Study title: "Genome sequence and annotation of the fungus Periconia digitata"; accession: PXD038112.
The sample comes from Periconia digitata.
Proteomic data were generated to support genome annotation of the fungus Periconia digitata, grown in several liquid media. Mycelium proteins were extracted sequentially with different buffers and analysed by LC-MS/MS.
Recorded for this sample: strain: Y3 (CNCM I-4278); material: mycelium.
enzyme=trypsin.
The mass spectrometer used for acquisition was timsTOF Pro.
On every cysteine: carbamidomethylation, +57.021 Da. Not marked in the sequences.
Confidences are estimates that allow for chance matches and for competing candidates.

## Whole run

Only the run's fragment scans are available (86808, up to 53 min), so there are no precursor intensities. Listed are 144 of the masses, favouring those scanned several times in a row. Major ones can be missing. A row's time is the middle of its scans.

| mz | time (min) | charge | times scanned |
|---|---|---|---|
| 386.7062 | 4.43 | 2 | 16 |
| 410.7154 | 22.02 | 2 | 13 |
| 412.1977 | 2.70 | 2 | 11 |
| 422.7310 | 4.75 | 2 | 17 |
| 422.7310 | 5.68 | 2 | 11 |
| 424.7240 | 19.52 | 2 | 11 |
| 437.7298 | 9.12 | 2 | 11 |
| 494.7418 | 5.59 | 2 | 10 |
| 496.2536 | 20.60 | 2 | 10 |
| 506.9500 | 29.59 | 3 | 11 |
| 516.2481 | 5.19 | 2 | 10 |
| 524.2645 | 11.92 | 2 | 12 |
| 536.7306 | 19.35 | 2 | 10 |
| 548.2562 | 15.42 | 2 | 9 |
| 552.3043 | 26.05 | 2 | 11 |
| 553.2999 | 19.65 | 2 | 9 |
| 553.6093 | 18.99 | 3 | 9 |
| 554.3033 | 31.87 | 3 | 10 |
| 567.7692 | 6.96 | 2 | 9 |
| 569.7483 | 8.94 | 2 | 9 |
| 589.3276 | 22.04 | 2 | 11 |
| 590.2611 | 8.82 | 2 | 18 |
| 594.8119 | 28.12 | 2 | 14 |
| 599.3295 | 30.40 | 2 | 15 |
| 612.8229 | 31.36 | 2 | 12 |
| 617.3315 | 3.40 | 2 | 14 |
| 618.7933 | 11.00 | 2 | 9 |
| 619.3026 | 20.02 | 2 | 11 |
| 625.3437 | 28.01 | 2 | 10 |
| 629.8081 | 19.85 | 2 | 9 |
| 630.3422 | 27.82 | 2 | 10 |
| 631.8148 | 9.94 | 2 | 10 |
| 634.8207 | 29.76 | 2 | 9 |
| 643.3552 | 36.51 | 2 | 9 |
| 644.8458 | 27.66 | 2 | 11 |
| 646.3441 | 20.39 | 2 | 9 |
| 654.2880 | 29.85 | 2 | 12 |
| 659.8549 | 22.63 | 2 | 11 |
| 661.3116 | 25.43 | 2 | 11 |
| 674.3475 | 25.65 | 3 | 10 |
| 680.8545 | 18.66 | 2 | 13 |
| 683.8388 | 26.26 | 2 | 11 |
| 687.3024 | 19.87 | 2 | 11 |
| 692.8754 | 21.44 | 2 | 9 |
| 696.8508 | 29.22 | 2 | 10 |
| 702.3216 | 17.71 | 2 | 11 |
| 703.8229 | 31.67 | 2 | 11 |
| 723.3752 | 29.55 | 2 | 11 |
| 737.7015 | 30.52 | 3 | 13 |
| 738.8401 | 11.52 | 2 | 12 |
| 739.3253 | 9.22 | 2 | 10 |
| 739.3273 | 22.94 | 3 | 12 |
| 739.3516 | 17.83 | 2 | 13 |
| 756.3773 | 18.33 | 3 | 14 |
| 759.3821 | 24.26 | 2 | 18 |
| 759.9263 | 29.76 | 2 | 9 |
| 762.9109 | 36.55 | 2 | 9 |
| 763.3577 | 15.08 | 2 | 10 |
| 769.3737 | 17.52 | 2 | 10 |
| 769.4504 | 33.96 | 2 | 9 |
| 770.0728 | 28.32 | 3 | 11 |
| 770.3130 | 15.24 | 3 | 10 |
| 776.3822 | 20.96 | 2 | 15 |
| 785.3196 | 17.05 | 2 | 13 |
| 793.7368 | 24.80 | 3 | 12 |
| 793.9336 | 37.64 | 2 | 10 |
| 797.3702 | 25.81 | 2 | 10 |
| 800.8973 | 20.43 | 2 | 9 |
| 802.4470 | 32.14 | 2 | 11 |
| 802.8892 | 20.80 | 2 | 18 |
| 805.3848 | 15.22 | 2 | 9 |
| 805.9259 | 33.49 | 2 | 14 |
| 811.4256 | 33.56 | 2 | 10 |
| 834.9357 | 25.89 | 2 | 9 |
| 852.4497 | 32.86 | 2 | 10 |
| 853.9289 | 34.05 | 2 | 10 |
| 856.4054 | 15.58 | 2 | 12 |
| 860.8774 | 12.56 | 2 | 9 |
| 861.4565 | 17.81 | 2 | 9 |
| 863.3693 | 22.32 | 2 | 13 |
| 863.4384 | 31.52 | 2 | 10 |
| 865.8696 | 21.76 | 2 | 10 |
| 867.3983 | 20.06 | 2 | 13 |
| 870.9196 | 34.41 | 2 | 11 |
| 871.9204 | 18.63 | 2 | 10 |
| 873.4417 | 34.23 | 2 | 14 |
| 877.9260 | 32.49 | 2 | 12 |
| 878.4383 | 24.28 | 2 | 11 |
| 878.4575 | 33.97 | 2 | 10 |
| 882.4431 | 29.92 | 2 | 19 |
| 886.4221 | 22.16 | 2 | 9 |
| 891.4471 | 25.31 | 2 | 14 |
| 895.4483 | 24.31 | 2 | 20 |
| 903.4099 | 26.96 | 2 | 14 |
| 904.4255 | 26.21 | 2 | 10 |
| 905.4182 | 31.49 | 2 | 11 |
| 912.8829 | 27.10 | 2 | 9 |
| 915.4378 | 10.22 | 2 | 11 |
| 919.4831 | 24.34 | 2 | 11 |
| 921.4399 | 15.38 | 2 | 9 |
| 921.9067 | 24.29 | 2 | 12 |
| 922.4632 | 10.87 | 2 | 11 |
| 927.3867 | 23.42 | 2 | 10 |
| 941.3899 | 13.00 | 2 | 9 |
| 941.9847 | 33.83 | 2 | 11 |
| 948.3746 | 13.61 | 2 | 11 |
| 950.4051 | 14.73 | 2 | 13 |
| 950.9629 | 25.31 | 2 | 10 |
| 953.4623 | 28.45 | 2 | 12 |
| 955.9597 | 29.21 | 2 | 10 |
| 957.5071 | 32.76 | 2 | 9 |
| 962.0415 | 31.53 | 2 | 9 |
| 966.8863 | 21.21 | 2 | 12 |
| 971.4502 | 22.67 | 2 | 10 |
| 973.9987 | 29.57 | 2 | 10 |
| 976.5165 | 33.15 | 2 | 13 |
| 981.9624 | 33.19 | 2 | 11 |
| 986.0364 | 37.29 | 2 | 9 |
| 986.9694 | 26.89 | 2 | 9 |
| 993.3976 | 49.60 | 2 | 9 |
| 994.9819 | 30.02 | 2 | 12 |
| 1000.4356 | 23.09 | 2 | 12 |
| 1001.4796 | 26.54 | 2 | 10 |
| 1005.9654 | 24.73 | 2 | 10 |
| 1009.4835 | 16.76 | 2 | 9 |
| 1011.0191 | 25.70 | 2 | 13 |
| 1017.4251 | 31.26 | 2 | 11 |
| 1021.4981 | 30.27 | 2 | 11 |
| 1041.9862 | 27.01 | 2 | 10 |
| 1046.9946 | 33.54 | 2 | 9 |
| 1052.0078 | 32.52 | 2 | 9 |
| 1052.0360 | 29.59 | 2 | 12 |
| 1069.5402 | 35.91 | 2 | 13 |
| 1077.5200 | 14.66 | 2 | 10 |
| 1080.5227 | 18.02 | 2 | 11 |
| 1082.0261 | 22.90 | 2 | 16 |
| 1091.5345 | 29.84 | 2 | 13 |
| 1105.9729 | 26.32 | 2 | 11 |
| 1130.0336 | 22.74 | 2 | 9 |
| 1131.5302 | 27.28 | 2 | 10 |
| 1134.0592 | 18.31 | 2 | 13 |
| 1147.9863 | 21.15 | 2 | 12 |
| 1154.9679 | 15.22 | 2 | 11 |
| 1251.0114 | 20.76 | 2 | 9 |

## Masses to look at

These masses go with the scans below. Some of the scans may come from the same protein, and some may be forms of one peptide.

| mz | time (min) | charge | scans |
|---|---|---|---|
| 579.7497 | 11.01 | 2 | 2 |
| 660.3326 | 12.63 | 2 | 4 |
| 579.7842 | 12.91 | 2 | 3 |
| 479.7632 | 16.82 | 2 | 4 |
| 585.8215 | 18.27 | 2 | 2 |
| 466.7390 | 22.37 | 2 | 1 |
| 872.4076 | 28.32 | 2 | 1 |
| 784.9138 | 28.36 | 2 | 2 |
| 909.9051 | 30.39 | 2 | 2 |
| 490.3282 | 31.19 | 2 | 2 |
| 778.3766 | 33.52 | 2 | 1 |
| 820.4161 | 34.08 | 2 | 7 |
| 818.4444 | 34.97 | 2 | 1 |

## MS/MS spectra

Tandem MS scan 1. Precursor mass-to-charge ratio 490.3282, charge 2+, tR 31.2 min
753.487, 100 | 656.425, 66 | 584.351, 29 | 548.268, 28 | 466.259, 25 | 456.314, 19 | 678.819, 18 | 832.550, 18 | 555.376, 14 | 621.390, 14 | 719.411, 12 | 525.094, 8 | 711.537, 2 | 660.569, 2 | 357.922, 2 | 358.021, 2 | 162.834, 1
Call: LLPTVLPVK - 98%
From: Transcription factor BYE1 (PDIGIT_LOCUS4873, A0A9W4U9B2)
Ion assignments: {"456.314": "y4", "555.376": "y5", "656.425": "y6", "753.487": "y7"}

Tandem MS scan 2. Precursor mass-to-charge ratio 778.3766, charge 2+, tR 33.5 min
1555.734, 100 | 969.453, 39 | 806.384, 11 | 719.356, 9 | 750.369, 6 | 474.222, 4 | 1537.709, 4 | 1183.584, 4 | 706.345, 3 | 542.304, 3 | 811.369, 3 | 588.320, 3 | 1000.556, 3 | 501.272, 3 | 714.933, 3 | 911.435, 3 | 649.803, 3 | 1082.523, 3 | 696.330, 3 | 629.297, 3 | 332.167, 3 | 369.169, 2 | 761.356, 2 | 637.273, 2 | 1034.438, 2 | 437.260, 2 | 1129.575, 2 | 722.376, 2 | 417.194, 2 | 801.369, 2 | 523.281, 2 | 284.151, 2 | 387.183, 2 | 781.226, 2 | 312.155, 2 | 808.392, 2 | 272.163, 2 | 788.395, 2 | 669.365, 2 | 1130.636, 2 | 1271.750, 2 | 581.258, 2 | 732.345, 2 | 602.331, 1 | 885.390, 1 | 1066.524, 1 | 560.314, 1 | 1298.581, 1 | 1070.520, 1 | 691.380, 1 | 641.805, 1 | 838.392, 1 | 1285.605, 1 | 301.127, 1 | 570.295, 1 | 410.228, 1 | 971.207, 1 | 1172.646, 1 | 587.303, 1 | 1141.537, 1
Call: GSLDTIYSYFHPR - 99%
From: Transcription factor BYE1 (PDIGIT_LOCUS4873, A0A9W4U9B2)
Ion assignments: {"417.194": "int. SLDT", "474.222": "b5", "587.303": "b6", "649.803": "y10^2", "706.345": "y11^2", "719.356": "y5", "732.345": "b7-18", "750.369": "b7", "788.395": "y6-18", "806.384": "y6", "969.453": "y7", "1082.523": "y8", "1183.584": "y9", "1555.734": "p"}

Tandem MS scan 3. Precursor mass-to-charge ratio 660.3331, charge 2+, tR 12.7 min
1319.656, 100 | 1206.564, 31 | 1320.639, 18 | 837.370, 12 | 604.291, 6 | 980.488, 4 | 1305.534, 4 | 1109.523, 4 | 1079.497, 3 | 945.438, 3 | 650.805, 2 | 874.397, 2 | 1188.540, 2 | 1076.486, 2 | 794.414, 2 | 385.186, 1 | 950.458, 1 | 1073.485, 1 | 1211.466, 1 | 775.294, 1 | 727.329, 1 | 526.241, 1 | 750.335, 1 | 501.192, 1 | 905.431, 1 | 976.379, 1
Call: IPEGESSTSIATK - 90%
From: Transcription factor BYE1 (PDIGIT_LOCUS4873, A0A9W4U9B2)
Ion assignments: {"526.241": "b5", "794.414": "y8", "905.431": "y9-18", "980.488": "y10", "1109.523": "y11", "1188.540": "y12-18", "1206.564": "y12", "1319.656": "p"}

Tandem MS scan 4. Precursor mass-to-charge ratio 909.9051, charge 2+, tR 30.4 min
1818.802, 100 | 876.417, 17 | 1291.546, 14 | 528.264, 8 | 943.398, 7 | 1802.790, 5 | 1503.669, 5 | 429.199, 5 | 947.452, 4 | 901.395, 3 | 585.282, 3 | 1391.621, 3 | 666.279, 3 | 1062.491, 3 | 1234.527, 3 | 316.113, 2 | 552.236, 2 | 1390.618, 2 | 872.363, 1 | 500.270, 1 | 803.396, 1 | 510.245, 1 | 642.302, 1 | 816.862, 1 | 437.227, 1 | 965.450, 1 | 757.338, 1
Call: GEELVGGDDAPLNDDFR - 99%
From: Transcription factor BYE1 (PDIGIT_LOCUS4873, A0A9W4U9B2)
Ion assignments: {"316.113": "b3", "429.199": "b4", "500.270": "a5", "528.264": "b5", "552.236": "y4", "585.282": "b6", "642.302": "b7", "666.279": "y5", "757.338": "b8", "872.363": "b9", "876.417": "y7", "901.395": "p-17^2", "943.398": "b10", "947.452": "y8", "1062.491": "y9", "1234.527": "y11", "1291.546": "y12", "1390.618": "y13", "1391.621": "y13 M+1", "1818.802": "p"}

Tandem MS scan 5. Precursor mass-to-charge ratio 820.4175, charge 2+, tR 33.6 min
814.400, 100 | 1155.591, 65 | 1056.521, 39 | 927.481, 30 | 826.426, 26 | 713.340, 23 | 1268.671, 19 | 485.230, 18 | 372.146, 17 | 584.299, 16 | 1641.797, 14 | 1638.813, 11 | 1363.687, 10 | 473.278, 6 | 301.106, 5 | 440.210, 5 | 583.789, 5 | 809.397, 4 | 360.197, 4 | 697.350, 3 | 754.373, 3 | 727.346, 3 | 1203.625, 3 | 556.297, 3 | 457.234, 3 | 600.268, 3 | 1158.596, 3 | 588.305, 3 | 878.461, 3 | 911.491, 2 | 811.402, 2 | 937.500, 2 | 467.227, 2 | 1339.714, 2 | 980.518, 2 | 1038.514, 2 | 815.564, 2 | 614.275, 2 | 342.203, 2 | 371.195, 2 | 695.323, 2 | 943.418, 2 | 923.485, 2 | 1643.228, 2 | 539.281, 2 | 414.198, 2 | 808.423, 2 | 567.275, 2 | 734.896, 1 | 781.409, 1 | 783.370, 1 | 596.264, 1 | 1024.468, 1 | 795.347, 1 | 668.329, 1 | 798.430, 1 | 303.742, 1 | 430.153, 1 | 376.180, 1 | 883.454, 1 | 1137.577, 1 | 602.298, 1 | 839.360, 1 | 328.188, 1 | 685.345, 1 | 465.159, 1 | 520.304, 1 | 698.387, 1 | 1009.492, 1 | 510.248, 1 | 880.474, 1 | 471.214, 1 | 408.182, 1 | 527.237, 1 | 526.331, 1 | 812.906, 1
Call: DGQAIVELPEDLGQR - 99%
From: Transcription factor BYE1 (PDIGIT_LOCUS4873, A0A9W4U9B2)
Ion assignments: {"360.197": "y3", "372.146": "b4", "414.198": "int. DLGQ", "457.234": "a5", "467.227": "b5-18", "473.278": "y4", "485.230": "b5", "567.275": "b6-17", "584.299": "b6", "588.305": "y5", "685.345": "a7", "695.323": "b7-18", "713.340": "b7", "798.430": "a8", "808.423": "b8-18", "809.397": "b8-17", "811.402": "p-18^2", "814.400": "y7", "826.426": "b8", "923.485": "b9", "927.481": "y8", "1038.514": "y9-18", "1056.521": "y9", "1137.577": "y10-18", "1155.591": "y10", "1268.671": "y11", "1339.714": "y12"}

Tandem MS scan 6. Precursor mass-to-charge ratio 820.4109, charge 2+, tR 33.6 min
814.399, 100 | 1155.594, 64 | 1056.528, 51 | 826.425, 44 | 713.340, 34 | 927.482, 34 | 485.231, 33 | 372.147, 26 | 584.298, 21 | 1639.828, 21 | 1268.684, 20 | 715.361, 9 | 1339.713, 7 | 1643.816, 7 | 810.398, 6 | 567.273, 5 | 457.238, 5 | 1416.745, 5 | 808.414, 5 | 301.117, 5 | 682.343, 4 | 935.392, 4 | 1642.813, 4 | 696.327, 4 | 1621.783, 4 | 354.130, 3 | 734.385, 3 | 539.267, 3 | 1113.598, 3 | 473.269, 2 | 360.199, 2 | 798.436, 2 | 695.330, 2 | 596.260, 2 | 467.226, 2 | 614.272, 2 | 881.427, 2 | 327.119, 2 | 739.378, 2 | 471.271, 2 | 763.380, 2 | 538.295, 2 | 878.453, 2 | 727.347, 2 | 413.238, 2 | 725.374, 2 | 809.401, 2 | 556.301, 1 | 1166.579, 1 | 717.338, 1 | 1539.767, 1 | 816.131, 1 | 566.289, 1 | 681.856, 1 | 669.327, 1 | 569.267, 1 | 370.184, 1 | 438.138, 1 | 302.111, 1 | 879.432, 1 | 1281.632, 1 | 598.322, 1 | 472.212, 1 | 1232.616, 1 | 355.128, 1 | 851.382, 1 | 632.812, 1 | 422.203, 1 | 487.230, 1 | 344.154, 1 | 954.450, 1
Same precursor as scan 5 and at about the same time. Shared peaks include that scan's b8, y3, y7, y8, y9, y10, y11 and y12.
Call: DGQAIVELPEDLGQR - 99%
From: Transcription factor BYE1 (PDIGIT_LOCUS4873, A0A9W4U9B2)
Ion assignments: {"301.117": "b3", "344.154": "a4", "355.128": "b4-17", "360.199": "y3", "372.147": "b4", "413.238": "int. AIVE", "457.238": "a5", "467.226": "b5-18", "485.231": "b5", "556.301": "a6", "566.289": "b6-18", "567.273": "b6-17", "584.298": "b6", "695.330": "b7-18", "713.340": "b7", "717.338": "y6", "725.374": "y13-18^2", "734.385": "y13^2", "808.414": "b8-18", "809.401": "b8-17", "814.399": "y7", "826.425": "b8", "927.482": "y8", "1056.528": "y9", "1155.594": "y10", "1268.684": "y11", "1339.713": "y12"}

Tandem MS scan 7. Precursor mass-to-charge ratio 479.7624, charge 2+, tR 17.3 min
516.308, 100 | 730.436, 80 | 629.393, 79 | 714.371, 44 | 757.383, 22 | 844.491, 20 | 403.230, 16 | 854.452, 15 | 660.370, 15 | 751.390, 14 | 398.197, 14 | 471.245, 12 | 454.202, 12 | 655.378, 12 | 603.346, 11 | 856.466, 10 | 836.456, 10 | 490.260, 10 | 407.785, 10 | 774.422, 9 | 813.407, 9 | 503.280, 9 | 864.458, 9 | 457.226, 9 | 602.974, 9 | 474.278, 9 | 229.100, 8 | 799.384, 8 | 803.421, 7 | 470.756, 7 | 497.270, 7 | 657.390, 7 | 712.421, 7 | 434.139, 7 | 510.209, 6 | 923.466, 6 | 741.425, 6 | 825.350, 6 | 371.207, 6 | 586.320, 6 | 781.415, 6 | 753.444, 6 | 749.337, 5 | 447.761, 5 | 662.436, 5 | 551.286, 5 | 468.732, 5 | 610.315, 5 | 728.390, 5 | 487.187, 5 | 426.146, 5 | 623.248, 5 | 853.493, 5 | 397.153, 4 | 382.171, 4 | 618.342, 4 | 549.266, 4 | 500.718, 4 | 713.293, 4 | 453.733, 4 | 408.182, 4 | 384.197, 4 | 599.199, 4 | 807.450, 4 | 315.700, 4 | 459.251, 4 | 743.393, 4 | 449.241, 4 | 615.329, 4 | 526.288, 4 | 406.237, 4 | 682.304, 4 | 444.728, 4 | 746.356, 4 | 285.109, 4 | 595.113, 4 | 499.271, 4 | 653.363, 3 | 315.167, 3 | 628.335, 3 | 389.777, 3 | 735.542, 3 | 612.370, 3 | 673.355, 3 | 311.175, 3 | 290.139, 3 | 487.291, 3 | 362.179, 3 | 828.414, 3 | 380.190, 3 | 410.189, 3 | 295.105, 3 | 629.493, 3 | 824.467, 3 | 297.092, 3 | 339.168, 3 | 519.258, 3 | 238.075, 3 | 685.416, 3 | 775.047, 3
Call: NNTILIDR - 70%
From: Transcription factor BYE1 (PDIGIT_LOCUS4873, A0A9W4U9B2), if the peptide is right
Ion assignments: {"290.139": "y2", "403.230": "y3", "470.756": "p-18^2", "471.245": "p-17^2", "516.308": "y4", "612.370": "y5-17", "629.393": "y5", "712.421": "y6-18", "730.436": "y6", "844.491": "y7"}

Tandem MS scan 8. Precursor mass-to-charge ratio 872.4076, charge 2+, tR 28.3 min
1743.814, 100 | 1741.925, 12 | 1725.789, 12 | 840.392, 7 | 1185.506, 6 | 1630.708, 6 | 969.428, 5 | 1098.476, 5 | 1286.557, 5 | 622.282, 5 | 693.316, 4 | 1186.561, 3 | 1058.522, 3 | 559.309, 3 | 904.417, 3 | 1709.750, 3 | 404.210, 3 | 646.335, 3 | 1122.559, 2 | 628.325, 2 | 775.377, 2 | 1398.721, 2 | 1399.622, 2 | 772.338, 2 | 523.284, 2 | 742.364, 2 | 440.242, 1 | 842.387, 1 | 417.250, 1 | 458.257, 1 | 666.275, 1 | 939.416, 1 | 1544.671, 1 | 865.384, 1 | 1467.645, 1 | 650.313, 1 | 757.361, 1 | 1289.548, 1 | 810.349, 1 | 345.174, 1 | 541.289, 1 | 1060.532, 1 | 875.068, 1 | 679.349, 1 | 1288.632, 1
Call: LSGSLTSEEFASMGAEK - 99%
From: Transcription factor BYE1 (PDIGIT_LOCUS4873, A0A9W4U9B2)
Ion assignments: {"345.174": "b4", "404.210": "y4", "440.242": "b5-18", "458.257": "b5", "541.289": "b6-18", "559.309": "b6", "622.282": "y6", "628.325": "b7-18", "646.335": "b7", "693.316": "y7", "757.361": "b8-18", "772.338": "y15^2", "775.377": "b8", "840.392": "y8", "904.417": "b9", "969.428": "y9", "1098.476": "y10", "1185.506": "y11", "1286.557": "y12", "1399.622": "y13", "1630.708": "y16"}

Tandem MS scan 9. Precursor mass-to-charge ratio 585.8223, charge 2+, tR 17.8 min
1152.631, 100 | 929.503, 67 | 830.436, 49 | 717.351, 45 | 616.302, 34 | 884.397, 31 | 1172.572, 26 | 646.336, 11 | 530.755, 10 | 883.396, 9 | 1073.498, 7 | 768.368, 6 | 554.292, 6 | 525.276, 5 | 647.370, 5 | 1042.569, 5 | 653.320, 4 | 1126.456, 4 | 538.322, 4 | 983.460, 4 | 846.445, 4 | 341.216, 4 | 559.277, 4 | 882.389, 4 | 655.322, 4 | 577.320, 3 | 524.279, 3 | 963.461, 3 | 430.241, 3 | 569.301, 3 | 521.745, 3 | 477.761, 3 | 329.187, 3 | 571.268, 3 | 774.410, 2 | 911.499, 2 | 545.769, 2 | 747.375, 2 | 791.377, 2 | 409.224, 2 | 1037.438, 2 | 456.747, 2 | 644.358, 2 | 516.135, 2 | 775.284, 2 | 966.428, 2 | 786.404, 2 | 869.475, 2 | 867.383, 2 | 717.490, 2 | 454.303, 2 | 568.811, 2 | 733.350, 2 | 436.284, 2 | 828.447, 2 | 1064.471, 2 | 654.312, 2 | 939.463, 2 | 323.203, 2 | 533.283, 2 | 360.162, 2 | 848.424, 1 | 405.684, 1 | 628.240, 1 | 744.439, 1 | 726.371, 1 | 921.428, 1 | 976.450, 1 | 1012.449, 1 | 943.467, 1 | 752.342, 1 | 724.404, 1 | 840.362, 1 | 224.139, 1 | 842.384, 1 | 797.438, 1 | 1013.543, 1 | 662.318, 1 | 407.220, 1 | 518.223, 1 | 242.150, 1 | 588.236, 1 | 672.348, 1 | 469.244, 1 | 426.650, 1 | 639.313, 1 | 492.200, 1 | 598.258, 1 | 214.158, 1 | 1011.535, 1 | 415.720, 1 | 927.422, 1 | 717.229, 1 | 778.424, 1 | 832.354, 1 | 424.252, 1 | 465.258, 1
Call: QIVLTGETGPR - 99%
From: Transcription factor BYE1 (PDIGIT_LOCUS4873, A0A9W4U9B2)
Ion assignments: {"214.158": "a2", "224.139": "b2-18", "242.150": "b2", "323.203": "b3-18", "329.187": "y3", "341.216": "b3", "415.720": "y8^2", "430.241": "y4", "436.284": "b4-18", "454.303": "b4", "456.747": "y9-17^2", "465.258": "y9^2", "538.322": "b5-17", "559.277": "y5", "577.320": "p-17^2", "616.302": "y6", "717.351": "y7", "830.436": "y8", "911.499": "y9-18", "929.503": "y9"}

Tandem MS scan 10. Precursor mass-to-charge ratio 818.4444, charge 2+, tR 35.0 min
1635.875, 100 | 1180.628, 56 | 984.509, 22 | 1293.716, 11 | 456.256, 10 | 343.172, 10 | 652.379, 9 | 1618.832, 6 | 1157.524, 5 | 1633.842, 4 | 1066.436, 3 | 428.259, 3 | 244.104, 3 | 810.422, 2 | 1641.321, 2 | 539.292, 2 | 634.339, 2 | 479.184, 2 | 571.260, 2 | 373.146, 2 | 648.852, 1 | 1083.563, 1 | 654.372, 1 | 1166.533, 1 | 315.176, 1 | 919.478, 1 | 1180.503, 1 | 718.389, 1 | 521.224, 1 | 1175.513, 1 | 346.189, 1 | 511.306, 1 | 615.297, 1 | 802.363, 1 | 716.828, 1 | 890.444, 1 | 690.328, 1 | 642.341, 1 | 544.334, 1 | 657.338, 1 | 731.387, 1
Call: WGVIPVPAGENEIVR - 90%
From: Transcription factor BYE1 (PDIGIT_LOCUS4873, A0A9W4U9B2)
Ion assignments: {"244.104": "b2", "315.176": "a3", "343.172": "b3", "456.256": "b4", "652.379": "b6", "984.509": "y9", "1083.563": "y10", "1180.628": "y11", "1293.716": "y12", "1635.875": "p"}

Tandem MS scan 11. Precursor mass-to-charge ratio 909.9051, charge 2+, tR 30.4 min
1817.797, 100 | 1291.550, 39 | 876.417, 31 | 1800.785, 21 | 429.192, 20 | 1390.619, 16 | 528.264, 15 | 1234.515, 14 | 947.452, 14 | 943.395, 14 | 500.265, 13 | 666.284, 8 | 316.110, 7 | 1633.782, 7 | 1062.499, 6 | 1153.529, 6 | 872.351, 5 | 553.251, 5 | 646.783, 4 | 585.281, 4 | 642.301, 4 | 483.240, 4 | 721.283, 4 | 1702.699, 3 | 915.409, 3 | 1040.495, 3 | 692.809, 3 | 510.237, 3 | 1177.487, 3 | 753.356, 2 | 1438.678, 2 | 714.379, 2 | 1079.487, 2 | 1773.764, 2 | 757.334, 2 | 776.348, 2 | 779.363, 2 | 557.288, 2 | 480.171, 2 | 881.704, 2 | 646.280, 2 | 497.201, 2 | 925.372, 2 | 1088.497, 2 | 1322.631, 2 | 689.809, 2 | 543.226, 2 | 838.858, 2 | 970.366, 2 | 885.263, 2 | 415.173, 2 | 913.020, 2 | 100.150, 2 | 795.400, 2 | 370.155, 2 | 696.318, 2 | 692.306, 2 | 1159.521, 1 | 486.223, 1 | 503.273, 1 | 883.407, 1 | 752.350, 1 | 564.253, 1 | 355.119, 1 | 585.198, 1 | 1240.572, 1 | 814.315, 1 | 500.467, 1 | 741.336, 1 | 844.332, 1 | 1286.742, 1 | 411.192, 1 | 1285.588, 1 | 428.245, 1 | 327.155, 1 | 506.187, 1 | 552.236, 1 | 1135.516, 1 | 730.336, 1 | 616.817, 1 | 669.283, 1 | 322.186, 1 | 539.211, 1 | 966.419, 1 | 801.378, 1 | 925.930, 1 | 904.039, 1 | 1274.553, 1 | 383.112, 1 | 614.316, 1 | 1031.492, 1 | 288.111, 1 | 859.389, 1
The same precursor as scan 4 and at about the same time. Shared peaks include scan 4's y4, y5, y7, y8, y9, y11, y12 and y13.
Call: GEELVGGDDAPLNDDFR - 99%
From: Transcription factor BYE1 (PDIGIT_LOCUS4873, A0A9W4U9B2)
Ion assignments: {"316.110": "b3", "322.186": "y2", "411.192": "b4-18", "429.192": "b4", "500.265": "a5", "528.264": "b5", "552.236": "y4", "557.288": "a6", "585.281": "b6", "642.301": "b7", "646.280": "y12^2", "666.284": "y5", "752.350": "y14^2", "757.334": "b8", "779.363": "y6", "859.389": "y7-17", "872.351": "b9", "876.417": "y7", "925.372": "b10-18", "943.395": "b10", "947.452": "y8", "1062.499": "y9", "1135.516": "b12-18", "1153.529": "b12", "1177.487": "y10", "1234.515": "y11", "1291.550": "y12", "1390.619": "y13"}

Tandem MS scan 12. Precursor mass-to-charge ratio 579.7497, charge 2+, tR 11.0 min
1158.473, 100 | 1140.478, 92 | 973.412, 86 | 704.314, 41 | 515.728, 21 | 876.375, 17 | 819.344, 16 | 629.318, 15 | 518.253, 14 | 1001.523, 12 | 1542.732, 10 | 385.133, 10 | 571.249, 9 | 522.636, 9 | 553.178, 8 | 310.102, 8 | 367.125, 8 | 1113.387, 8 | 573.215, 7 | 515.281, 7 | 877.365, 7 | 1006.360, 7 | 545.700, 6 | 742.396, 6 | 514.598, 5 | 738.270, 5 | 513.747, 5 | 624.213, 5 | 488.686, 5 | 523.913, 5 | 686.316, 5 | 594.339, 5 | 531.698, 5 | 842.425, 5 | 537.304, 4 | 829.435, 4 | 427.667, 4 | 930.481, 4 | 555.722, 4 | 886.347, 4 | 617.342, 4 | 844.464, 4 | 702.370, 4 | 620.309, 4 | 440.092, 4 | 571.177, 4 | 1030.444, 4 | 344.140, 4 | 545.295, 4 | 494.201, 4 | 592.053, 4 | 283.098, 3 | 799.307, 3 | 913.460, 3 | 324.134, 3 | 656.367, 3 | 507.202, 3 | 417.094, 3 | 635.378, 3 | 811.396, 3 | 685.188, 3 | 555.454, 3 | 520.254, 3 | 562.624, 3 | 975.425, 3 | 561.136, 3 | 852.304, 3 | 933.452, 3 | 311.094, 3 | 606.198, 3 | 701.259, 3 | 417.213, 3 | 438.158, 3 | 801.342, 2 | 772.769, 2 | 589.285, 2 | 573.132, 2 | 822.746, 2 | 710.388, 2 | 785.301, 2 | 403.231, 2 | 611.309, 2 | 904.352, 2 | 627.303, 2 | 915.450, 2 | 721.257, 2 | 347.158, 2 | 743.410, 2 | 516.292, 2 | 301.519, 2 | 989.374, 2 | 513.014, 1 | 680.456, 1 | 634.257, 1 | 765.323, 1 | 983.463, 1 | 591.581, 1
Call: QGPGDDADIDR - 99%
From: Transcription factor BYE1 (PDIGIT_LOCUS4873, A0A9W4U9B2)
Ion assignments: {"385.133": "int. PGDD", "403.231": "y3", "438.158": "b5-17", "515.728": "y10^2", "518.253": "y4", "553.178": "b6-17", "571.249": "p-17^2", "589.285": "y5", "686.316": "y6-18", "704.314": "y6", "738.270": "b8-18", "801.342": "y7-18", "819.344": "y7", "876.375": "y8", "973.412": "y9", "1030.444": "y10"}

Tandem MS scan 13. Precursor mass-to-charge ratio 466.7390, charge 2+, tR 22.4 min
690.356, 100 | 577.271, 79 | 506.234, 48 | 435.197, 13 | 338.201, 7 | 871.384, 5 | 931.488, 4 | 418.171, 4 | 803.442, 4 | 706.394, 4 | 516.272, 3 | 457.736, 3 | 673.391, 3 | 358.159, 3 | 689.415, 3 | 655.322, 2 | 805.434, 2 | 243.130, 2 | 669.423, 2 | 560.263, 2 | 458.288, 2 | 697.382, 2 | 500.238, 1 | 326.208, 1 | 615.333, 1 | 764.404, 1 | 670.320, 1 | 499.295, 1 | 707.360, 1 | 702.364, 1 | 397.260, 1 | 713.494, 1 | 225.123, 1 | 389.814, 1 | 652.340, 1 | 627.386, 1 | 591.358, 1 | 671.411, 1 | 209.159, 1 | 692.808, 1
Call: ELLAAMER - 99%
From: Transcription factor BYE1 (PDIGIT_LOCUS4873, A0A9W4U9B2)
Ion assignments: {"225.123": "b2-18", "243.130": "b2", "338.201": "b3-18", "418.171": "y3-17", "435.197": "y3", "457.736": "p-18^2", "506.234": "y4", "577.271": "y5", "690.356": "y6", "803.442": "y7"}

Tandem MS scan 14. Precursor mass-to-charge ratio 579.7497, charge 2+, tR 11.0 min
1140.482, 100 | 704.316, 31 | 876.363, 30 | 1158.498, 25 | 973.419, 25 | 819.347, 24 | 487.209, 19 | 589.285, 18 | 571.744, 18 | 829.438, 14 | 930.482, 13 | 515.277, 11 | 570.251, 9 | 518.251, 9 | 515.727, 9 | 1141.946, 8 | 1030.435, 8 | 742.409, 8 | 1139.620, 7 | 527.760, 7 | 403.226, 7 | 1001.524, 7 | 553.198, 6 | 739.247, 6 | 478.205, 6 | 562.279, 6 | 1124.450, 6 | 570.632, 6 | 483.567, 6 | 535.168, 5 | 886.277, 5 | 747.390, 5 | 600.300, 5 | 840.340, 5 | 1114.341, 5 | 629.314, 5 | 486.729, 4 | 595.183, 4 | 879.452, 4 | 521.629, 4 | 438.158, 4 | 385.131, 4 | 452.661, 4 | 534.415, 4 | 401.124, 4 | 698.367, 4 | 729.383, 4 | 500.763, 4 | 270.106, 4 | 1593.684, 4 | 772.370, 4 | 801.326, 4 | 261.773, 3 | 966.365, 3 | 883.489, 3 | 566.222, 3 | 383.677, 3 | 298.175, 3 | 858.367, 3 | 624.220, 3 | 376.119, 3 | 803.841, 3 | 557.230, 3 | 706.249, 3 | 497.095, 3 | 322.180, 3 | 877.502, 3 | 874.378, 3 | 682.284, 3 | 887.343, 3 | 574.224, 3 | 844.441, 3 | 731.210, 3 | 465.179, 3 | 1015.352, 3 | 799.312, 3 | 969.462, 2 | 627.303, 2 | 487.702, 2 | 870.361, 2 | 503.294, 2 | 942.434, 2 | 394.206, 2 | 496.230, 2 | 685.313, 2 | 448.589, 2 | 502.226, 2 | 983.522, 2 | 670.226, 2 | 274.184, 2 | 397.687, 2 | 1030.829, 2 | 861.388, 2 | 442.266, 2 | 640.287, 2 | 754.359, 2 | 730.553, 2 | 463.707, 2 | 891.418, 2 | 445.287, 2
Same precursor as scan 12 and at about the same time. Shared peaks include scan 12's y4, y5, y6, y7, y8, y9, y10 and y10^2.
Call: QGPGDDADIDR - 99%
From: Transcription factor BYE1 (PDIGIT_LOCUS4873, A0A9W4U9B2)
Ion assignments: {"270.106": "int. PGD", "385.131": "int. PGDD", "403.226": "y3", "438.158": "b5-17", "478.205": "y9-18^2", "487.209": "y9^2", "515.727": "y10^2", "518.251": "y4", "553.198": "b6-17", "589.285": "y5", "624.220": "b7-17", "704.316": "y6", "739.247": "b8-17", "801.326": "y7-18", "819.347": "y7", "858.367": "y8-18", "876.363": "y8", "966.365": "b10-18", "973.419": "y9", "1030.435": "y10", "1158.498": "p"}

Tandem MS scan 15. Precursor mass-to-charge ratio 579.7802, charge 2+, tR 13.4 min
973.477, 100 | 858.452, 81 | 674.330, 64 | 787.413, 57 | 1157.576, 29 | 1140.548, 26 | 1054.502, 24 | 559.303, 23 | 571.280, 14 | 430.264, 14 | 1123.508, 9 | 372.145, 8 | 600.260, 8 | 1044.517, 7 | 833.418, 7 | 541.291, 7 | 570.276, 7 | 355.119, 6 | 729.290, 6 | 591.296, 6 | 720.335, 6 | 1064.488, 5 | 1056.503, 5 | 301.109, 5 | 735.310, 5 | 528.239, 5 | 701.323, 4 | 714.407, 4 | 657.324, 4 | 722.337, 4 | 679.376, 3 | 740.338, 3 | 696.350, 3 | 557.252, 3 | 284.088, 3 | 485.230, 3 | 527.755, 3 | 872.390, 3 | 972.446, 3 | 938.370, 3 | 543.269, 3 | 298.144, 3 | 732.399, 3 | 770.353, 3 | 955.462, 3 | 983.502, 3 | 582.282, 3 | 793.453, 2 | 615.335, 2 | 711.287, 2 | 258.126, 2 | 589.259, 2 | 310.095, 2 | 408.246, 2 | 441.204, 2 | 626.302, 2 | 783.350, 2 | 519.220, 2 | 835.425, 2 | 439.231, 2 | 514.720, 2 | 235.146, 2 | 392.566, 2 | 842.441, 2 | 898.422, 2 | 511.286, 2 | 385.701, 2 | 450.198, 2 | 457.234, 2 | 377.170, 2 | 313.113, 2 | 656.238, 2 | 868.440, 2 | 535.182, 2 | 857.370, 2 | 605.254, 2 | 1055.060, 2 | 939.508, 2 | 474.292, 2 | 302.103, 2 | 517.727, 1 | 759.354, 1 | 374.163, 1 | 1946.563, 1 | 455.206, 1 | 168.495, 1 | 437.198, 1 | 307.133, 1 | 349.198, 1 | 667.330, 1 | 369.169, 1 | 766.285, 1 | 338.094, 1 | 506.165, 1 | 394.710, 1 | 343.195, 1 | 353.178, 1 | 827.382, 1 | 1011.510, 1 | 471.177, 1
Call: NADALDEPVSK - 99%
From: Transcription factor BYE1 (PDIGIT_LOCUS4873, A0A9W4U9B2)
Ion assignments: {"284.088": "b3-17", "301.109": "b3", "355.119": "b4-17", "372.145": "b4", "385.701": "y7-17^2", "430.264": "y4", "457.234": "a5", "485.230": "b5", "541.291": "y5-18", "559.303": "y5", "600.260": "b6", "674.330": "y6", "711.287": "b7-18", "729.290": "b7", "787.413": "y7", "858.452": "y8", "955.462": "y9-18", "973.477": "y9", "1044.517": "y10"}

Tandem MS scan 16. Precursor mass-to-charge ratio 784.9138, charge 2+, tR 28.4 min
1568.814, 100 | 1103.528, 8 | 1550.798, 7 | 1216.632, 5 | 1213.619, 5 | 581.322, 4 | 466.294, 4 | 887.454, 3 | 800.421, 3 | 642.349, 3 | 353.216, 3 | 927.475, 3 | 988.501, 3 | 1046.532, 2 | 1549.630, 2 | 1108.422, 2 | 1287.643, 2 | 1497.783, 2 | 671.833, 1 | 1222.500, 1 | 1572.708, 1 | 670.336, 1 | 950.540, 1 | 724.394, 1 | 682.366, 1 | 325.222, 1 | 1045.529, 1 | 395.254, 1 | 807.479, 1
Call: APLAIDTSGTPVDGVR - 99%
From: Transcription factor BYE1 (PDIGIT_LOCUS4873, A0A9W4U9B2)
Ion assignments: {"325.222": "a4", "353.216": "b4", "466.294": "b5", "581.322": "b6", "642.349": "y6", "682.366": "b7", "800.421": "y8", "887.454": "y9", "927.475": "b10", "988.501": "y10", "1103.528": "y11", "1287.643": "y13", "1497.783": "y15", "1568.814": "p"}

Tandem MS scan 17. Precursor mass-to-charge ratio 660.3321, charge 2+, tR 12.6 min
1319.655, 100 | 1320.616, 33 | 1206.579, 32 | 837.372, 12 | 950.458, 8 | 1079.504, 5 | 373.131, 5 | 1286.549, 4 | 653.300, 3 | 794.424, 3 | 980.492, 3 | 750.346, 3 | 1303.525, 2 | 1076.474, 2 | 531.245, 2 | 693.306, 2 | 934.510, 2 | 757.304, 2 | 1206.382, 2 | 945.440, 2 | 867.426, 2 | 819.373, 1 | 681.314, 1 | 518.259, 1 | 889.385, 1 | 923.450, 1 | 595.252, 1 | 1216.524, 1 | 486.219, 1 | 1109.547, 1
The same precursor as scan 3 and at about the same time. Recurring here: scan 3's y8, y10, y11 and y12.
Call: IPEGESSTSIATK - 90%
From: Transcription factor BYE1 (PDIGIT_LOCUS4873, A0A9W4U9B2)
Ion assignments: {"794.424": "y8", "923.450": "y9", "980.492": "y10", "1109.547": "y11", "1206.579": "y12"}

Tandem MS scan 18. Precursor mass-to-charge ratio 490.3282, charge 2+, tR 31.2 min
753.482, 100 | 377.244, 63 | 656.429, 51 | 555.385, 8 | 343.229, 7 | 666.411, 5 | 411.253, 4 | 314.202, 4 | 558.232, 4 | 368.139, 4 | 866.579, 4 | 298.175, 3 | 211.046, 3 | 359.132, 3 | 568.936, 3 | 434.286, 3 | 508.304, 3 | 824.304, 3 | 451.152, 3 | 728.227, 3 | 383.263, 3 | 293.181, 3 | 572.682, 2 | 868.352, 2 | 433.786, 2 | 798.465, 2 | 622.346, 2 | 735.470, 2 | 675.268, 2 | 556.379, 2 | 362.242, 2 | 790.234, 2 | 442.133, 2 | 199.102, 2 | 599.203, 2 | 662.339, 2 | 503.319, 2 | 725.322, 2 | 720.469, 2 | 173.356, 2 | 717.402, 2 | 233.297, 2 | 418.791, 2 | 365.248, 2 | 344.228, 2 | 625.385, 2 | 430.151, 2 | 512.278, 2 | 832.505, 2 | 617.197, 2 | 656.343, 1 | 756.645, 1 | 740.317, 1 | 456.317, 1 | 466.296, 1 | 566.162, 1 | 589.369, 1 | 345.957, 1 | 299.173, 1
Same precursor as scan 1 and at about the same time. The peaks in common include that scan's y4, y5, y6 and y7.
Call: LLPTVLPVK - 99%
From: Transcription factor BYE1 (PDIGIT_LOCUS4873, A0A9W4U9B2)
Ion assignments: {"298.175": "int. PTV", "343.229": "y3", "377.244": "y7^2", "433.786": "y8^2", "456.317": "y4", "555.385": "y5", "656.429": "y6", "735.470": "y7-18", "753.482": "y7", "866.579": "y8"}

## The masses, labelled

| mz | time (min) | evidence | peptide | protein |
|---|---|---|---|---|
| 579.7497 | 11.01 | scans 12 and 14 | QGPGDDADIDR | Transcription factor BYE1 (A0A9W4U9B2) |
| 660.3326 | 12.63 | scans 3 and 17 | IPEGESSTSIATK | Transcription factor BYE1 (A0A9W4U9B2) |
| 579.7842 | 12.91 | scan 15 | NADALDEPVSK | Transcription factor BYE1 (A0A9W4U9B2) |
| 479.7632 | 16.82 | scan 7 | NNTILIDR (uncertain) | Transcription factor BYE1 (A0A9W4U9B2), if the peptide is right |
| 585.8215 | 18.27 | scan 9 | QIVLTGETGPR | Transcription factor BYE1 (A0A9W4U9B2) |
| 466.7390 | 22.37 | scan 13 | ELLAAMER | Transcription factor BYE1 (A0A9W4U9B2) |
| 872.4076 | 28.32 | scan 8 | LSGSLTSEEFASMGAEK | Transcription factor BYE1 (A0A9W4U9B2) |
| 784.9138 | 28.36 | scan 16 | APLAIDTSGTPVDGVR | Transcription factor BYE1 (A0A9W4U9B2) |
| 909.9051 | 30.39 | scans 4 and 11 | GEELVGGDDAPLNDDFR | Transcription factor BYE1 (A0A9W4U9B2) |
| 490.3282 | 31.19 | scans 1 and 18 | LLPTVLPVK | Transcription factor BYE1 (A0A9W4U9B2) |
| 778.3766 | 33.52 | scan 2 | GSLDTIYSYFHPR | Transcription factor BYE1 (A0A9W4U9B2) |
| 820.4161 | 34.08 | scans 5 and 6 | DGQAIVELPEDLGQR | Transcription factor BYE1 (A0A9W4U9B2) |
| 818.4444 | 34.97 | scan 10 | WGVIPVPAGENEIVR | Transcription factor BYE1 (A0A9W4U9B2) |

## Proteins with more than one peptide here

- Scans 1, 2, 3, 4, 5, 6, 8, 9, 10, 11, 12, 13, 14, 15, 16, 17 and 18: 12 peptides of Transcription factor BYE1 (PDIGIT_LOCUS4873, A0A9W4U9B2). These scans cover residues 65-75, 173-180, 362-374, 419-435, 455-465, 472-488, 512-542, 582-592, 645-653, 690-702 and 705-719 of its 932 residues. Scan 7 may belong here too.